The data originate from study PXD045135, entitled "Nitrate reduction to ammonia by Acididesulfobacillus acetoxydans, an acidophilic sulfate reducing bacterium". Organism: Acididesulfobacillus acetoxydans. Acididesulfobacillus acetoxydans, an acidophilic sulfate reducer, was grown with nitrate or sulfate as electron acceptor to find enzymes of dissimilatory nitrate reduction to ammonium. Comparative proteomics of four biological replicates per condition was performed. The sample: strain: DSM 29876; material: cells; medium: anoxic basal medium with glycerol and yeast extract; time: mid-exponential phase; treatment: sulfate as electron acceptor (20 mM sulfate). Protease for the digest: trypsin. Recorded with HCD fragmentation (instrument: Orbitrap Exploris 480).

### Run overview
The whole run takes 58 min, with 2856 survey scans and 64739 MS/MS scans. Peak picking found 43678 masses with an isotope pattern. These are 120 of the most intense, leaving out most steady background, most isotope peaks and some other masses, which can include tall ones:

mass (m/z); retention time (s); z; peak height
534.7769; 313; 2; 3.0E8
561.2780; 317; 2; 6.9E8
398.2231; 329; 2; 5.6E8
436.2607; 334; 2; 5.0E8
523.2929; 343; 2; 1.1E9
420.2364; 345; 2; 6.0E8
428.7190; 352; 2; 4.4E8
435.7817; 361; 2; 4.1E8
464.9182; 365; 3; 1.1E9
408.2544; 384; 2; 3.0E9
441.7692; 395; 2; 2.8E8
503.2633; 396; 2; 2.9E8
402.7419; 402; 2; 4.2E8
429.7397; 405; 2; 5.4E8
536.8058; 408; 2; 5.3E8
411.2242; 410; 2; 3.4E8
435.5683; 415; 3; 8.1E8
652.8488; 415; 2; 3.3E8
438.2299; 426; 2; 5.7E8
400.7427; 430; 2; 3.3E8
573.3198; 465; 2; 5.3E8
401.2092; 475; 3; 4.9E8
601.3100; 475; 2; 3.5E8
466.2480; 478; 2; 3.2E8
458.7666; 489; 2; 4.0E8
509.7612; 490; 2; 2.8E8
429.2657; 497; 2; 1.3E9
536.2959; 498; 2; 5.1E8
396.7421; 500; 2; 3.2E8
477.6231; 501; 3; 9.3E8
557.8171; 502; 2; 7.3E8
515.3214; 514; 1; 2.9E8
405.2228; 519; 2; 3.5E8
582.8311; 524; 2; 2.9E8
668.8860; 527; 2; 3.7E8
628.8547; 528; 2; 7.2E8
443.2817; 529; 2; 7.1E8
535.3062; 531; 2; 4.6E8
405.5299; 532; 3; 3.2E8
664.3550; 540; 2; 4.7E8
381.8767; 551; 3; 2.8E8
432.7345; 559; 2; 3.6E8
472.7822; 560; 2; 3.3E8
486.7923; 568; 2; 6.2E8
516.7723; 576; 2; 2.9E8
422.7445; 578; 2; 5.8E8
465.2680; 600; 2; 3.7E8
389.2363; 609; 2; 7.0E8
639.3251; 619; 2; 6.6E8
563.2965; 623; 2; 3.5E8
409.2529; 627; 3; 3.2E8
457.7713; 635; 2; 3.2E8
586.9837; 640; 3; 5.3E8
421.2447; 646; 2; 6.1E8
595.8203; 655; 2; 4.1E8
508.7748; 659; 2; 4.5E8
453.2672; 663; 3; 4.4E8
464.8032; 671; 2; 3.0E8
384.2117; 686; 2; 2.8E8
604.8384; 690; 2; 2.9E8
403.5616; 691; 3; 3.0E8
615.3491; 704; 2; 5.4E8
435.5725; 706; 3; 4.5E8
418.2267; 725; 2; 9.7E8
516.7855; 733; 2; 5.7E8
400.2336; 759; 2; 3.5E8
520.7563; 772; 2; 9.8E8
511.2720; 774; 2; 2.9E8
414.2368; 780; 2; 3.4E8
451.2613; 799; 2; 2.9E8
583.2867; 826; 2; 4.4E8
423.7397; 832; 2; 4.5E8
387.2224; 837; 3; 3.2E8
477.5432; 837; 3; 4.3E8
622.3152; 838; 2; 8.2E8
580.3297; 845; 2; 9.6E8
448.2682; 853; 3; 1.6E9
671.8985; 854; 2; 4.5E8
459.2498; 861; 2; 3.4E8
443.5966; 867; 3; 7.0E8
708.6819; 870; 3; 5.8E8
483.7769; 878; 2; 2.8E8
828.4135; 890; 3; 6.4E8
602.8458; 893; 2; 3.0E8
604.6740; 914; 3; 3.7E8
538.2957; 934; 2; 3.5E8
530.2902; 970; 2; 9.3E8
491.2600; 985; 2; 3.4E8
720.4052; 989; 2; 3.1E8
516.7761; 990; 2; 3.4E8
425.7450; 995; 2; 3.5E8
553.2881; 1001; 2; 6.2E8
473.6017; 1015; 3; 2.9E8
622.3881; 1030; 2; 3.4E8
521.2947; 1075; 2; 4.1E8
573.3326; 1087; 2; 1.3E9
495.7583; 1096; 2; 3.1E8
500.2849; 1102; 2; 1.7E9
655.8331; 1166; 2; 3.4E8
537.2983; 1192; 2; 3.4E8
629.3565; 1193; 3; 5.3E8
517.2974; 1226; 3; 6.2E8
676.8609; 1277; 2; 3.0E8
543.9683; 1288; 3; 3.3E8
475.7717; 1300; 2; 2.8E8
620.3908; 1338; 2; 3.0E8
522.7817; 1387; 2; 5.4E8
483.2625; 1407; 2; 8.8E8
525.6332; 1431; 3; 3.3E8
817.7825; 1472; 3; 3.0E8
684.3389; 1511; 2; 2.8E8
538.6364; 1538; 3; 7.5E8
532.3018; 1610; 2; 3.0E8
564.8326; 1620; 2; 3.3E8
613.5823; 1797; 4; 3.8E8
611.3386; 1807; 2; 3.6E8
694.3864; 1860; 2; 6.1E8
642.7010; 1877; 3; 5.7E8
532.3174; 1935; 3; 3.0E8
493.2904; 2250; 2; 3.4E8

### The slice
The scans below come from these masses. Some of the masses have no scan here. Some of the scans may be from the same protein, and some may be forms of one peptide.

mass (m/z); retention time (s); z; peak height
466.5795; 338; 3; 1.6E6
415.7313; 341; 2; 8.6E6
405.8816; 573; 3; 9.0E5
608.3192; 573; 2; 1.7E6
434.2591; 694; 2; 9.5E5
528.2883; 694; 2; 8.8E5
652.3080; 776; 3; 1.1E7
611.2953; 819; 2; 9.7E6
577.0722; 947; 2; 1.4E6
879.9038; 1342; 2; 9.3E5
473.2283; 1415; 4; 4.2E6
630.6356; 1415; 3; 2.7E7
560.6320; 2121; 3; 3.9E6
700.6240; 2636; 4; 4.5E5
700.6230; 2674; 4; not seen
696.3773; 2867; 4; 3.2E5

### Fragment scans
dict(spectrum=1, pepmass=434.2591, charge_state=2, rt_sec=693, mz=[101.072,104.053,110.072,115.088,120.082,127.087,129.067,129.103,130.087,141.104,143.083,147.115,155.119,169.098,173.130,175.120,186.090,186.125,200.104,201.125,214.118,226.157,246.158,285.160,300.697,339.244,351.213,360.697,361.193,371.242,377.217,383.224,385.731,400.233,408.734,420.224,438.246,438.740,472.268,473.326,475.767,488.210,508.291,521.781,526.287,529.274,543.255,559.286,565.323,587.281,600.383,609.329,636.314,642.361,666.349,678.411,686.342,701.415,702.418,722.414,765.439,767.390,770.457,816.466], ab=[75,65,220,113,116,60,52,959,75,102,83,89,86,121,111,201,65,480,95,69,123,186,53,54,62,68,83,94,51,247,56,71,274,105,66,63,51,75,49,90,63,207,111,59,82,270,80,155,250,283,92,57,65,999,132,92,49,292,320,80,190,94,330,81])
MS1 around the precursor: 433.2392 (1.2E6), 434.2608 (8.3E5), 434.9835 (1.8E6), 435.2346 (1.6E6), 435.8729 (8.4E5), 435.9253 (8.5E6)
ID: PKLEQPR
ID confidence: probable
Protein: Curved DNA-binding protein (DEACI_2490, A0A8S0WZ70)
Labelled peaks: {"immonium Q": 101.072, "y1": 175.120, "b2": 226.157, "b3": 339.244, "y6-NH3 2+": 377.217, "y6 2+": 385.731, "y3": 400.233, "y4": 529.274, "y5": 642.361, "y6": 770.457}

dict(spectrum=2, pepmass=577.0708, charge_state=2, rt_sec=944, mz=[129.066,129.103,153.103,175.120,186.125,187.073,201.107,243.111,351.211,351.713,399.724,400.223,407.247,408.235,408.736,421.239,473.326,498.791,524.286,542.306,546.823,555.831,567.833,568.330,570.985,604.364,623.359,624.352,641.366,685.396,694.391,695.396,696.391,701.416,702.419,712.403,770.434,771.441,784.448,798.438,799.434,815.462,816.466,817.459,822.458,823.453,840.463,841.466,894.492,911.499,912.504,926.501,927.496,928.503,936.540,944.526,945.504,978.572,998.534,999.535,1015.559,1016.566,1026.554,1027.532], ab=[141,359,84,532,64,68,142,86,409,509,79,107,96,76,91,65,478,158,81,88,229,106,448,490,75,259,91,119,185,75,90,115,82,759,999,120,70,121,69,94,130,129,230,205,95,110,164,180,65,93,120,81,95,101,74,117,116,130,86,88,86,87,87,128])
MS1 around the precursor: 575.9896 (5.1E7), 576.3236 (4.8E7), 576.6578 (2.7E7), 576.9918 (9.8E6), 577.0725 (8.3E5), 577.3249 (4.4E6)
ID: not identified

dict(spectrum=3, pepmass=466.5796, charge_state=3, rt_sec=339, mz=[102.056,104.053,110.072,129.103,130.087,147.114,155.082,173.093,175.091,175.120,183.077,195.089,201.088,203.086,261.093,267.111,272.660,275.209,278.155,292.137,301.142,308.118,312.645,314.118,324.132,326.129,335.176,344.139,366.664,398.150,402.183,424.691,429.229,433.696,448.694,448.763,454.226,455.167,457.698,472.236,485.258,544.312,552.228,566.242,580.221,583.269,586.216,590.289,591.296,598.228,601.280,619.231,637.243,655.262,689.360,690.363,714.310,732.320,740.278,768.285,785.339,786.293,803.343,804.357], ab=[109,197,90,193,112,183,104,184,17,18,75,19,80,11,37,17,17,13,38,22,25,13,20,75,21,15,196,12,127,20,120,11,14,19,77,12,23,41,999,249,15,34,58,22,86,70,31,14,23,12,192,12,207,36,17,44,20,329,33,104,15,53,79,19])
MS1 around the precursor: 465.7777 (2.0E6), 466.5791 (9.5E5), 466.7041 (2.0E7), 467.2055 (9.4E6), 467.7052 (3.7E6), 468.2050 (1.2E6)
ID: KYHPDVNPGDKK
ID confidence: probable
Protein: Curved DNA-binding protein (DEACI_2490, A0A8S0WZ70)
Labelled peaks: {"immonium H": 110.072, "y1-H2O": 129.103, "y1-NH3": 130.087, "y1": 147.114, "y5 2+": 272.660, "y2": 275.209, "b5-NH3 2+": 312.645, "b3": 429.229, "y9 2+": 485.258, "y5": 544.312}
Probable co-eluting peptide: EAMEHGMK, charge 2, m/z 466.70; its peaks: b2 201.088, y2 278.155, y3 335.176, y4 472.236, y5 601.280, y6 732.320, b7 786.293

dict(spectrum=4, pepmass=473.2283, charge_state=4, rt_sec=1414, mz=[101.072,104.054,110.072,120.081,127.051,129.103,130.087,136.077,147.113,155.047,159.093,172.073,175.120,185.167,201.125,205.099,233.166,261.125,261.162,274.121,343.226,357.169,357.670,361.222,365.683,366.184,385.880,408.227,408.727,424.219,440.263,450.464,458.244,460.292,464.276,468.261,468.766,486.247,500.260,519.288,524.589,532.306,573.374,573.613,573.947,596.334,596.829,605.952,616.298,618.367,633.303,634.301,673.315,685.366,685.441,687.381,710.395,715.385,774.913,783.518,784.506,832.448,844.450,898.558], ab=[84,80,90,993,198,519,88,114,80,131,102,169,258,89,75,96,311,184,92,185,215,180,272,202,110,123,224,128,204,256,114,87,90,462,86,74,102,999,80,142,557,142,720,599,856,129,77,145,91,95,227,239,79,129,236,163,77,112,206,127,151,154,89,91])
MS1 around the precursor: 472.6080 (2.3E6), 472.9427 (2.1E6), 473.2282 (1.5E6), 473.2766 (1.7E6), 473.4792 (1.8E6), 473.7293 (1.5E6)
ID: GNFDWDRWQARPGER
ID confidence: secure
Protein: Curved DNA-binding protein (DEACI_2490, A0A8S0WZ70)
Labelled peaks: {"immonium Q": 101.072, "immonium F": 120.081, "b2-NH3": 155.047, "immonium W": 159.093, "b2": 172.073, "y1": 175.120, "y9 3+": 385.880, "y10 3+": 424.219, "y4": 458.244, "y11 3+": 486.247, "y8 2+": 500.260, "y12 3+": 524.589, "y13 3+": 573.613, "y13 3+ isotope": 573.947, "y5-H2O": 596.334, "y6": 685.366}

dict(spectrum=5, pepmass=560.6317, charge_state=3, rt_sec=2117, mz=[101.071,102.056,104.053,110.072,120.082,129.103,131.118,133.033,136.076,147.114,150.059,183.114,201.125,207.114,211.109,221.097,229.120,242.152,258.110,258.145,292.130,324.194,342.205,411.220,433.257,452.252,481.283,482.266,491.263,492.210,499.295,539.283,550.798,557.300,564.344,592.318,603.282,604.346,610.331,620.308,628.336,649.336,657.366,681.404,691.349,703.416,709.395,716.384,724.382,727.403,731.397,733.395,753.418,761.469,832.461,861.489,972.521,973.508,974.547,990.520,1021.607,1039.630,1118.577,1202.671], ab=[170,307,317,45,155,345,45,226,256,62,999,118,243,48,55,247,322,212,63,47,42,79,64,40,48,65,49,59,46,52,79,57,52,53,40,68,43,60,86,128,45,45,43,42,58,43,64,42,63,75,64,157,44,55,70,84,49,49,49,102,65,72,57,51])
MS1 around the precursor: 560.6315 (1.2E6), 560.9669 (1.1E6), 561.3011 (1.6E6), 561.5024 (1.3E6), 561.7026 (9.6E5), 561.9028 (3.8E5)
ID: EVIQSAVLKAYQEAM
ID confidence: secure
Protein: Putative septation protein SpoVG (spoVG, A0A8S0X393)
Labelled peaks: {"immonium Q": 101.071, "a1": 102.056, "immonium M": 104.053, "immonium Y": 136.076, "y1": 150.059, "a2": 201.125, "b2-H2O": 211.109, "y2": 221.097, "b2": 229.120, "internal-IQ": 242.152, "internal-QE": 258.110, "internal-SAV": 258.145, "internal-YQ": 292.130, "b3-H2O": 324.194, "b3": 342.205, "b4-H2O": 452.252, "internal-KAYQ": 491.263, "internal-AYQE": 492.210, "b5-H2O": 539.283, "b5": 557.300, "b6-H2O": 610.331, "b6": 628.336, "b12-NH3 2+": 657.366, "b7-H2O": 709.395, "b7": 727.403, "b10-H2O": 1021.607, "b10": 1039.630}

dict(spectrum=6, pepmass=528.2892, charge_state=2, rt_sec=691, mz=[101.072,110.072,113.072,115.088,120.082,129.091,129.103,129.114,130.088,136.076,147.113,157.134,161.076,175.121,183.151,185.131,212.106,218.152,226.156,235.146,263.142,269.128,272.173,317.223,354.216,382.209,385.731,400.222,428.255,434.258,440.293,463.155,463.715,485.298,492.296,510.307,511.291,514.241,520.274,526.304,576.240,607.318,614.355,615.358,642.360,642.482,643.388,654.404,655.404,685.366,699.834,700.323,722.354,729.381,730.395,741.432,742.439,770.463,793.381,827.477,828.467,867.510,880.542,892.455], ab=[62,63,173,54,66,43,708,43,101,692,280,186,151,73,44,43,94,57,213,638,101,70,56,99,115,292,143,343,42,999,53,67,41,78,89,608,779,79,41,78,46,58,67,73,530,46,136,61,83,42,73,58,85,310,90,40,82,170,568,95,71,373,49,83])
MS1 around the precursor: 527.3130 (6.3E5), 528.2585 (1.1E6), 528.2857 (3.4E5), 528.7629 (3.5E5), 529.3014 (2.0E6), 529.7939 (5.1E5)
Compared with scan 1, the neutral mass is about 188.06 Da heavier. The two peak together, so the shorter may have broken off the longer in the ion source. Shared peaks include scan 1's y1, y5, y6 and y6 2+.
ID: GMPKLEQPR
ID confidence: favoured
Protein: Curved DNA-binding protein (DEACI_2490, A0A8S0WZ70), if the peptide is right
Labelled peaks: {"immonium Q": 101.072, "immonium R": 129.114, "a2": 161.076, "y1": 175.121, "y2": 272.173, "y6 2+": 385.731, "y7 2+": 434.258, "y5": 642.360, "y6": 770.463, "y7": 867.510}

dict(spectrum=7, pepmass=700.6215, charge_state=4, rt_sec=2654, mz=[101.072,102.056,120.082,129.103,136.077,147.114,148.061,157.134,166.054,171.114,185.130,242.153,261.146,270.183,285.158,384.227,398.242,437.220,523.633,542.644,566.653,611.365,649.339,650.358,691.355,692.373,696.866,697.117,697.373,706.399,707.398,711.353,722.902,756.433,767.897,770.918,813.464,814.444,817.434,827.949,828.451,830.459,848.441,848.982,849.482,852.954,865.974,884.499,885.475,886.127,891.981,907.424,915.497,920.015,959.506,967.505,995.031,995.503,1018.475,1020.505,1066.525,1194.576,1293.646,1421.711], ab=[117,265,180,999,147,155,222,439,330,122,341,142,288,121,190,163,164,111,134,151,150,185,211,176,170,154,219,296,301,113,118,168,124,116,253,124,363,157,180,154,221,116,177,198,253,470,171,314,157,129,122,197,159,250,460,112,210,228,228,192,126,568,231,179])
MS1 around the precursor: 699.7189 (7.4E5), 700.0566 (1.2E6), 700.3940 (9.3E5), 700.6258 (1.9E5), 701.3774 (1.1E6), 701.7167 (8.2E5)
ID: DIAHPISAAAREVIQSAVLKAYQEAM[+15.9949] with an M+1 precursor
ID confidence: favoured
Protein: Putative septation protein SpoVG (spoVG, A0A8S0X393), if the peptide is right
Labelled peaks: {"immonium Q": 101.072, "immonium E": 102.056, "immonium Y": 136.077, "y1": 166.054, "b4": 437.220, "b14 2+": 722.902, "b16 2+": 830.459, "y15 2+": 848.441, "b17 2+": 865.974, "b18 2+": 915.497}

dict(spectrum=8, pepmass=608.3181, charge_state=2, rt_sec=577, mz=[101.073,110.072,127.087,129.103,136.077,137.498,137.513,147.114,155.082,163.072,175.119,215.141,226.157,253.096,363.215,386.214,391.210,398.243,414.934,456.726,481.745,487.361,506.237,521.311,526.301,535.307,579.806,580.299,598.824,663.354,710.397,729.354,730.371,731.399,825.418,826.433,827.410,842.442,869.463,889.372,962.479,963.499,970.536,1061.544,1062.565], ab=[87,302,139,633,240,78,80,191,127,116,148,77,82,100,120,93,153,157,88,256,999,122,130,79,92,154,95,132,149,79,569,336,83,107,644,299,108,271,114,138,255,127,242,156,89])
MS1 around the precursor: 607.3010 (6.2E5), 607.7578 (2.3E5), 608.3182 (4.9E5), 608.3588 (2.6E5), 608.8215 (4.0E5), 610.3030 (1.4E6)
ID: GPVHDGGPLGGPR
ID confidence: secure
Protein: Penicillin binding protein transpeptidase domain (DEACI_2550, A0A8S0X5R9)
Labelled peaks: {"immonium H": 110.072, "a2": 127.087, "b2": 155.082, "y1": 175.119, "a3": 226.157, "a4": 363.215, "y4": 386.214, "b4": 391.210, "y10 2+": 481.745, "b5": 506.237, "y12 2+": 579.806, "y8": 710.397, "y9": 825.418, "y10": 962.479, "y11": 1061.544}

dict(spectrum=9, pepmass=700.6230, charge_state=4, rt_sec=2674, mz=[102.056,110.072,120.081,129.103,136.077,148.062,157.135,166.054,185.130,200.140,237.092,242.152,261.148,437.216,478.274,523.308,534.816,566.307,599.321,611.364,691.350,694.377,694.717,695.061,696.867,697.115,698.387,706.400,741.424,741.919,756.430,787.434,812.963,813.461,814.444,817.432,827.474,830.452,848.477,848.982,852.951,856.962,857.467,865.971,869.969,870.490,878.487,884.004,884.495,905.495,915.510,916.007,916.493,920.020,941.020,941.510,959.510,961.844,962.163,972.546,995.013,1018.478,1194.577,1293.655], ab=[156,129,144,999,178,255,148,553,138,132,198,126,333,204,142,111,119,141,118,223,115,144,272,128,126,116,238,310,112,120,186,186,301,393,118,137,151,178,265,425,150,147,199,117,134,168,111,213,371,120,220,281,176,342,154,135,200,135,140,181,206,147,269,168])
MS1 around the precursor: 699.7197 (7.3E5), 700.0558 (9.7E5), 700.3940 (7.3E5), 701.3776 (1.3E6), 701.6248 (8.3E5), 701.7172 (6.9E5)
ID: DIAHPISAAAREVIQSAVLKAYQEAM[+15.9949] with an M+1 precursor
ID confidence: probable
Protein: Putative septation protein SpoVG (spoVG, A0A8S0X393)
Labelled peaks: {"immonium E": 102.056, "immonium H": 110.072, "immonium Y": 136.077, "y1": 166.054, "y2": 237.092, "b4": 437.216, "b16 2+": 830.452, "b17-H2O 2+": 856.962, "y24 3+": 857.467, "b17 2+": 865.971, "b25 3+": 878.487, "b18 2+": 915.510, "b18 2+ isotope": 916.007}

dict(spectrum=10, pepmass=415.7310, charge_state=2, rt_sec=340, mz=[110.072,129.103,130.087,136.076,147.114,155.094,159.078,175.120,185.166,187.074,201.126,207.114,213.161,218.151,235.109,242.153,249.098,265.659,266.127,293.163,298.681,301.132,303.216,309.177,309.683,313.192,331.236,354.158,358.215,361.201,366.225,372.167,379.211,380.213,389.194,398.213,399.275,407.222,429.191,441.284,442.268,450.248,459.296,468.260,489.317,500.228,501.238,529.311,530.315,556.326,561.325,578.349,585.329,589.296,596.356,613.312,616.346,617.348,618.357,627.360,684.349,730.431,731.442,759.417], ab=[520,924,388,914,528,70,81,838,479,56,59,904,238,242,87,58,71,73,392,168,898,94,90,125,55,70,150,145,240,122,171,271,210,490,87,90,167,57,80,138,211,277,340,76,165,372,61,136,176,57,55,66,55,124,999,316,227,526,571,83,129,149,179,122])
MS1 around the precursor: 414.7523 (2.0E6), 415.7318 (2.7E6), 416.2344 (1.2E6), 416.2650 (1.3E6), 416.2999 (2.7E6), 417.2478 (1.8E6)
ID: AYHQLAK
ID confidence: secure
Protein: Curved DNA-binding protein (DEACI_2490, A0A8S0WZ70)
Labelled peaks: {"immonium H": 110.072, "y1-H2O": 129.103, "y1-NH3": 130.087, "immonium Y": 136.076, "y1": 147.114, "y2-NH3": 201.126, "a2": 207.114, "y2": 218.151, "b2": 235.109, "internal-QL": 242.153, "internal-HQ": 266.127, "y5 2+": 298.681, "internal-YH": 301.132, "y3": 331.236, "b3-H2O": 354.158, "b3": 372.167, "internal-HQL": 379.211, "y6 2+": 380.213, "parent-NH3 2+": 407.222, "internal-YHQ": 429.191, "y4-H2O": 441.284, "y4-NH3": 442.268, "internal-HQLA": 450.248, "y4": 459.296, "b4": 500.228, "y5": 596.356, "b5": 613.312, "b6": 684.349, "y6": 759.417}

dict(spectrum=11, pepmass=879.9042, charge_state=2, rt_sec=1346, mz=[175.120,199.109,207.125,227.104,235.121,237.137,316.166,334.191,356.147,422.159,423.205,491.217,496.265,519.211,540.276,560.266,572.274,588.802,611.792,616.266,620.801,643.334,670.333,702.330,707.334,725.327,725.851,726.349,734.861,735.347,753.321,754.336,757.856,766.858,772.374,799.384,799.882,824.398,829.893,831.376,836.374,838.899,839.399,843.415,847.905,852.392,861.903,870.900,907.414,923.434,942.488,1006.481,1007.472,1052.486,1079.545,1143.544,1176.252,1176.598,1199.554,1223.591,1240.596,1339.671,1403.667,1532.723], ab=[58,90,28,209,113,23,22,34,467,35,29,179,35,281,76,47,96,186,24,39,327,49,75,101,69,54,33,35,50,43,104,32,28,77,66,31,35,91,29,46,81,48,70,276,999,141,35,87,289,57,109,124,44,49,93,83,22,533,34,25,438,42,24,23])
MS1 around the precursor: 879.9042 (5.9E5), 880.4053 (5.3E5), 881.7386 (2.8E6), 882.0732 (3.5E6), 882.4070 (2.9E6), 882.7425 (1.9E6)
ID: unidentified

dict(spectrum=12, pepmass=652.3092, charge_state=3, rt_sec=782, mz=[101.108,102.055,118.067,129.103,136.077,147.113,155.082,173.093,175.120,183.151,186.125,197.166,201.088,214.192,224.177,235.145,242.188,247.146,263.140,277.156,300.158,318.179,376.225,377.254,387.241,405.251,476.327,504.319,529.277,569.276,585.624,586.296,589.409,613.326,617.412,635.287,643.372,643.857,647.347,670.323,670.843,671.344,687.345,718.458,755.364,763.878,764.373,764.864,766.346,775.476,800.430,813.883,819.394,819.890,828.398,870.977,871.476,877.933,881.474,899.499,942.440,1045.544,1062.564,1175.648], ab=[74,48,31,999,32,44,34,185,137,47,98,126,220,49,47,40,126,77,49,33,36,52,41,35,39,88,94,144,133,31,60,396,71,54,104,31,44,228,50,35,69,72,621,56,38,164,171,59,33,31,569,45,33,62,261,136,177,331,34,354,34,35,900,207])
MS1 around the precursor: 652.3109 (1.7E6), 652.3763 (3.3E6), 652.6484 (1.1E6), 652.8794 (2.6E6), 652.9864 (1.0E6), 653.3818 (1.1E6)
ID: AEVEADDRYFQARQEK
ID confidence: probable
Protein: DnaD-like protein (DEACI_2524, A0A8S0WPD7)
Labelled peaks: {"immonium K": 101.108, "immonium E": 102.055, "y1-H2O": 129.103, "immonium Y": 136.077, "y1": 147.113, "a2": 173.093, "b2": 201.088, "b3": 300.158, "y14 3+": 585.624, "y9 2+": 613.326, "y10 2+": 670.843, "y10 2+ isotope": 671.344, "y12-NH3 2+": 755.364, "y12 2+": 763.878, "y13-H2O 2+": 819.394, "y13-NH3 2+": 819.890, "y13 2+": 828.398, "y14 2+": 877.933, "y15 2+": 942.440}
Probable co-eluting peptide: KIYVITGPNGGGK, charge 2, m/z 652.38; its peaks: b2 242.188, y4 318.179, b3 405.251, b4 504.319, y6 529.277, y7 586.296, y8 687.345, b6 718.458, b7 775.476, y9 800.430, y10 899.499, y11 1062.564, y12 1175.648

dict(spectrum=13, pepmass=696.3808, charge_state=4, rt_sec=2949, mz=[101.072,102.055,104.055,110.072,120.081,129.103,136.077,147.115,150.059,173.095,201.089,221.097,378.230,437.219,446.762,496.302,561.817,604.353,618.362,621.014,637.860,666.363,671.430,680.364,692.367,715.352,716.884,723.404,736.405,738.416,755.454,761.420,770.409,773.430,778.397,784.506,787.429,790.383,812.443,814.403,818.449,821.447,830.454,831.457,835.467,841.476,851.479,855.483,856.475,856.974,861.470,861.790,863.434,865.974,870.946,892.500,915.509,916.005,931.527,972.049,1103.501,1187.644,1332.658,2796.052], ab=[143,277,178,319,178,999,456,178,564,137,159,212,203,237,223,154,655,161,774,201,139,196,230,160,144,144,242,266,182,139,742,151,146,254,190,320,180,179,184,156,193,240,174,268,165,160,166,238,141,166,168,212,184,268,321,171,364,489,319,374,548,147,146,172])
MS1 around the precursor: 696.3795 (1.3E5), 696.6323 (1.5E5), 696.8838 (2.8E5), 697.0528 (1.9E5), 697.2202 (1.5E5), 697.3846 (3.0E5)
ID: DIAHPISAAAREVIQSAVLKAYQEAM
ID confidence: probable
Protein: Putative septation protein SpoVG (spoVG, A0A8S0X393)
Labelled peaks: {"immonium Q": 101.072, "immonium E": 102.055, "immonium M": 104.055, "immonium H": 110.072, "immonium Y": 136.077, "y1": 150.059, "y2": 221.097, "b4": 437.219, "b13 2+": 666.363, "b16-H2O 2+": 821.447, "b16 2+": 830.454, "b17-H2O 2+": 856.974, "b17 2+": 865.974, "b18 2+": 915.509, "b18 2+ isotope": 916.005, "b19 2+": 972.049}

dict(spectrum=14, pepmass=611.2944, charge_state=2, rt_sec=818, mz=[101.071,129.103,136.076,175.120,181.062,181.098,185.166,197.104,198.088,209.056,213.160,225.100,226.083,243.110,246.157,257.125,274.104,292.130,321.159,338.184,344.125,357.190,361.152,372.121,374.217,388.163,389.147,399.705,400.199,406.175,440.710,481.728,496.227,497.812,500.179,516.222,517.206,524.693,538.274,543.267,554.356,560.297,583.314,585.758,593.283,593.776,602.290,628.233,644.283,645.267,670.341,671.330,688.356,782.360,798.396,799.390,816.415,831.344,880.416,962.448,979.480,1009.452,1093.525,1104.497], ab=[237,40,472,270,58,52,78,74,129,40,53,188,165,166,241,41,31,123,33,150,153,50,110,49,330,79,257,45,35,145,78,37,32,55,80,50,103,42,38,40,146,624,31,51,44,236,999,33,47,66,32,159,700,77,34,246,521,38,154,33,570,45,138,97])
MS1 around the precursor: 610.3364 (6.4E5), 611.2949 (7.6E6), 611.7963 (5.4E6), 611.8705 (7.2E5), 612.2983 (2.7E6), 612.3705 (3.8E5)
ID: QNYQQWQAR
ID confidence: secure
Protein: Curved DNA-binding protein (DEACI_2490, A0A8S0WZ70)
Labelled peaks: {"a1": 101.071, "immonium Y": 136.076, "y1": 175.120, "b2-H2O": 225.100, "b2-NH3": 226.083, "b2": 243.110, "y2": 246.157, "internal-QQ": 257.125, "internal-YQ": 292.130, "y3-NH3": 357.190, "y3": 374.217, "b3-H2O": 388.163, "b3-NH3": 389.147, "y6-NH3 2+": 400.199, "b3": 406.175, "y7-NH3 2+": 481.728, "b4-H2O": 516.222, "b4-NH3": 517.206, "y4-NH3": 543.267, "y4": 560.297, "parent-H2O 2+": 602.290, "b5-H2O": 644.283, "b5-NH3": 645.267, "y5-NH3": 671.330, "y5": 688.356, "y6-NH3": 799.390, "y6": 816.415, "b6-NH3": 831.344, "y7-NH3": 962.448, "y7": 979.480, "y8": 1093.525}

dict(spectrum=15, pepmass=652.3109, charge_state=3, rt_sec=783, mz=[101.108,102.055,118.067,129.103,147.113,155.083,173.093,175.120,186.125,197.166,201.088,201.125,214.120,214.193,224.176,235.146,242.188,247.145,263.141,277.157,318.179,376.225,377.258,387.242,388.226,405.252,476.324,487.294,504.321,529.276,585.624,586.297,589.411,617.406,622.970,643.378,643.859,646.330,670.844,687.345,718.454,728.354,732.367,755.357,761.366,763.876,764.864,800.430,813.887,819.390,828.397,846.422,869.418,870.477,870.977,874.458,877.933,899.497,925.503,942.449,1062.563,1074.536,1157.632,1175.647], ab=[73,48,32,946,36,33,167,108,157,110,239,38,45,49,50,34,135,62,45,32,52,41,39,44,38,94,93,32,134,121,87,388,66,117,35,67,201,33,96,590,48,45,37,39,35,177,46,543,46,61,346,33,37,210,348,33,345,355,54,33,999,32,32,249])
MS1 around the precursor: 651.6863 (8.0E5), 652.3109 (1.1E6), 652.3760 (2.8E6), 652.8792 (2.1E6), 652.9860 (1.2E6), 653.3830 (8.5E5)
Same precursor as scan 12 and at about the same time. Shared peaks include scan 12's b2, y1, y10 2+, y12 2+, y13 2+, y14 2+, y14 3+ and y15 2+.
ID: AEVEADDRYFQARQEK
ID confidence: probable
Protein: DnaD-like protein (DEACI_2524, A0A8S0WPD7)
Labelled peaks: {"immonium K": 101.108, "immonium E": 102.055, "y1-H2O": 129.103, "y1": 147.113, "a2": 173.093, "b2": 201.088, "y14 3+": 585.624, "y10 2+": 670.844, "y11 2+": 728.354, "y12-NH3 2+": 755.357, "y12 2+": 763.876, "y13-H2O 2+": 819.390, "y13 2+": 828.397, "y14-NH3 2+": 869.418, "y14 2+": 877.933, "y15 2+": 942.449}
Probable co-eluting peptide: KIYVITGPNGGGK, charge 2, m/z 652.38; its peaks: b2 242.188, y4 318.179, b3 405.252, b4 504.321, y6 529.276, y7 586.297, b5 617.406, y8 687.345, b6 718.454, y9 800.430, y10 899.497, y11 1062.563, b12 1157.632, y12 1175.647

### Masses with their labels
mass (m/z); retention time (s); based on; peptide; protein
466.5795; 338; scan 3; KYHPDVNPGDKK; Curved DNA-binding protein (A0A8S0WZ70)
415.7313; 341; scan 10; AYHQLAK; Curved DNA-binding protein (A0A8S0WZ70)
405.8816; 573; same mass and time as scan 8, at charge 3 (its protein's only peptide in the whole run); GPVHDGGPLGGPR; Penicillin binding protein transpeptidase domain (A0A8S0X5R9) (rests on one peptide)
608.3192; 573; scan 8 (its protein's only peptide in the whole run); GPVHDGGPLGGPR; Penicillin binding protein transpeptidase domain (A0A8S0X5R9) (rests on one peptide)
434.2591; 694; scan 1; PKLEQPR; Curved DNA-binding protein (A0A8S0WZ70)
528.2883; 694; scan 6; GMPKLEQPR (uncertain); Curved DNA-binding protein (A0A8S0WZ70), if the peptide is right
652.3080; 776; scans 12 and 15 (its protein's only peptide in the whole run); AEVEADDRYFQARQEK; DnaD-like protein (A0A8S0WPD7) (rests on one peptide)
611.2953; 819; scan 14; QNYQQWQAR; Curved DNA-binding protein (A0A8S0WZ70)
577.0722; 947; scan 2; unassigned; -
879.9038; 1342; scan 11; unassigned; -
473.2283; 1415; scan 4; GNFDWDRWQARPGER; Curved DNA-binding protein (A0A8S0WZ70)
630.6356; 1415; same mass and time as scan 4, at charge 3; GNFDWDRWQARPGER; Curved DNA-binding protein (A0A8S0WZ70)
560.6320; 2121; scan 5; EVIQSAVLKAYQEAM; spoVG
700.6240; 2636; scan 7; DIAHPISAAAREVIQSAVLKAYQEAM[+15.9949] with an M+1 precursor (uncertain); spoVG, if the peptide is right
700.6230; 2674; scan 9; DIAHPISAAAREVIQSAVLKAYQEAM[+15.9949] with an M+1 precursor; spoVG
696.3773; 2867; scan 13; DIAHPISAAAREVIQSAVLKAYQEAM; spoVG

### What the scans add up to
- Scans 1, 3, 4, 10 and 14: 5 peptides of Curved DNA-binding protein (DEACI_2490, A0A8S0WZ70). These scans cover residues 24-42, 71-79, 83-97 and 289-295 of its 327 residues. Scan 6 may belong here too.
- Scans 5, 9 and 13: 2 peptides of Putative septation protein SpoVG (spoVG, A0A8S0X393). These scans cover residues 59-84 of its 84 residues. Scan 7 may belong here too.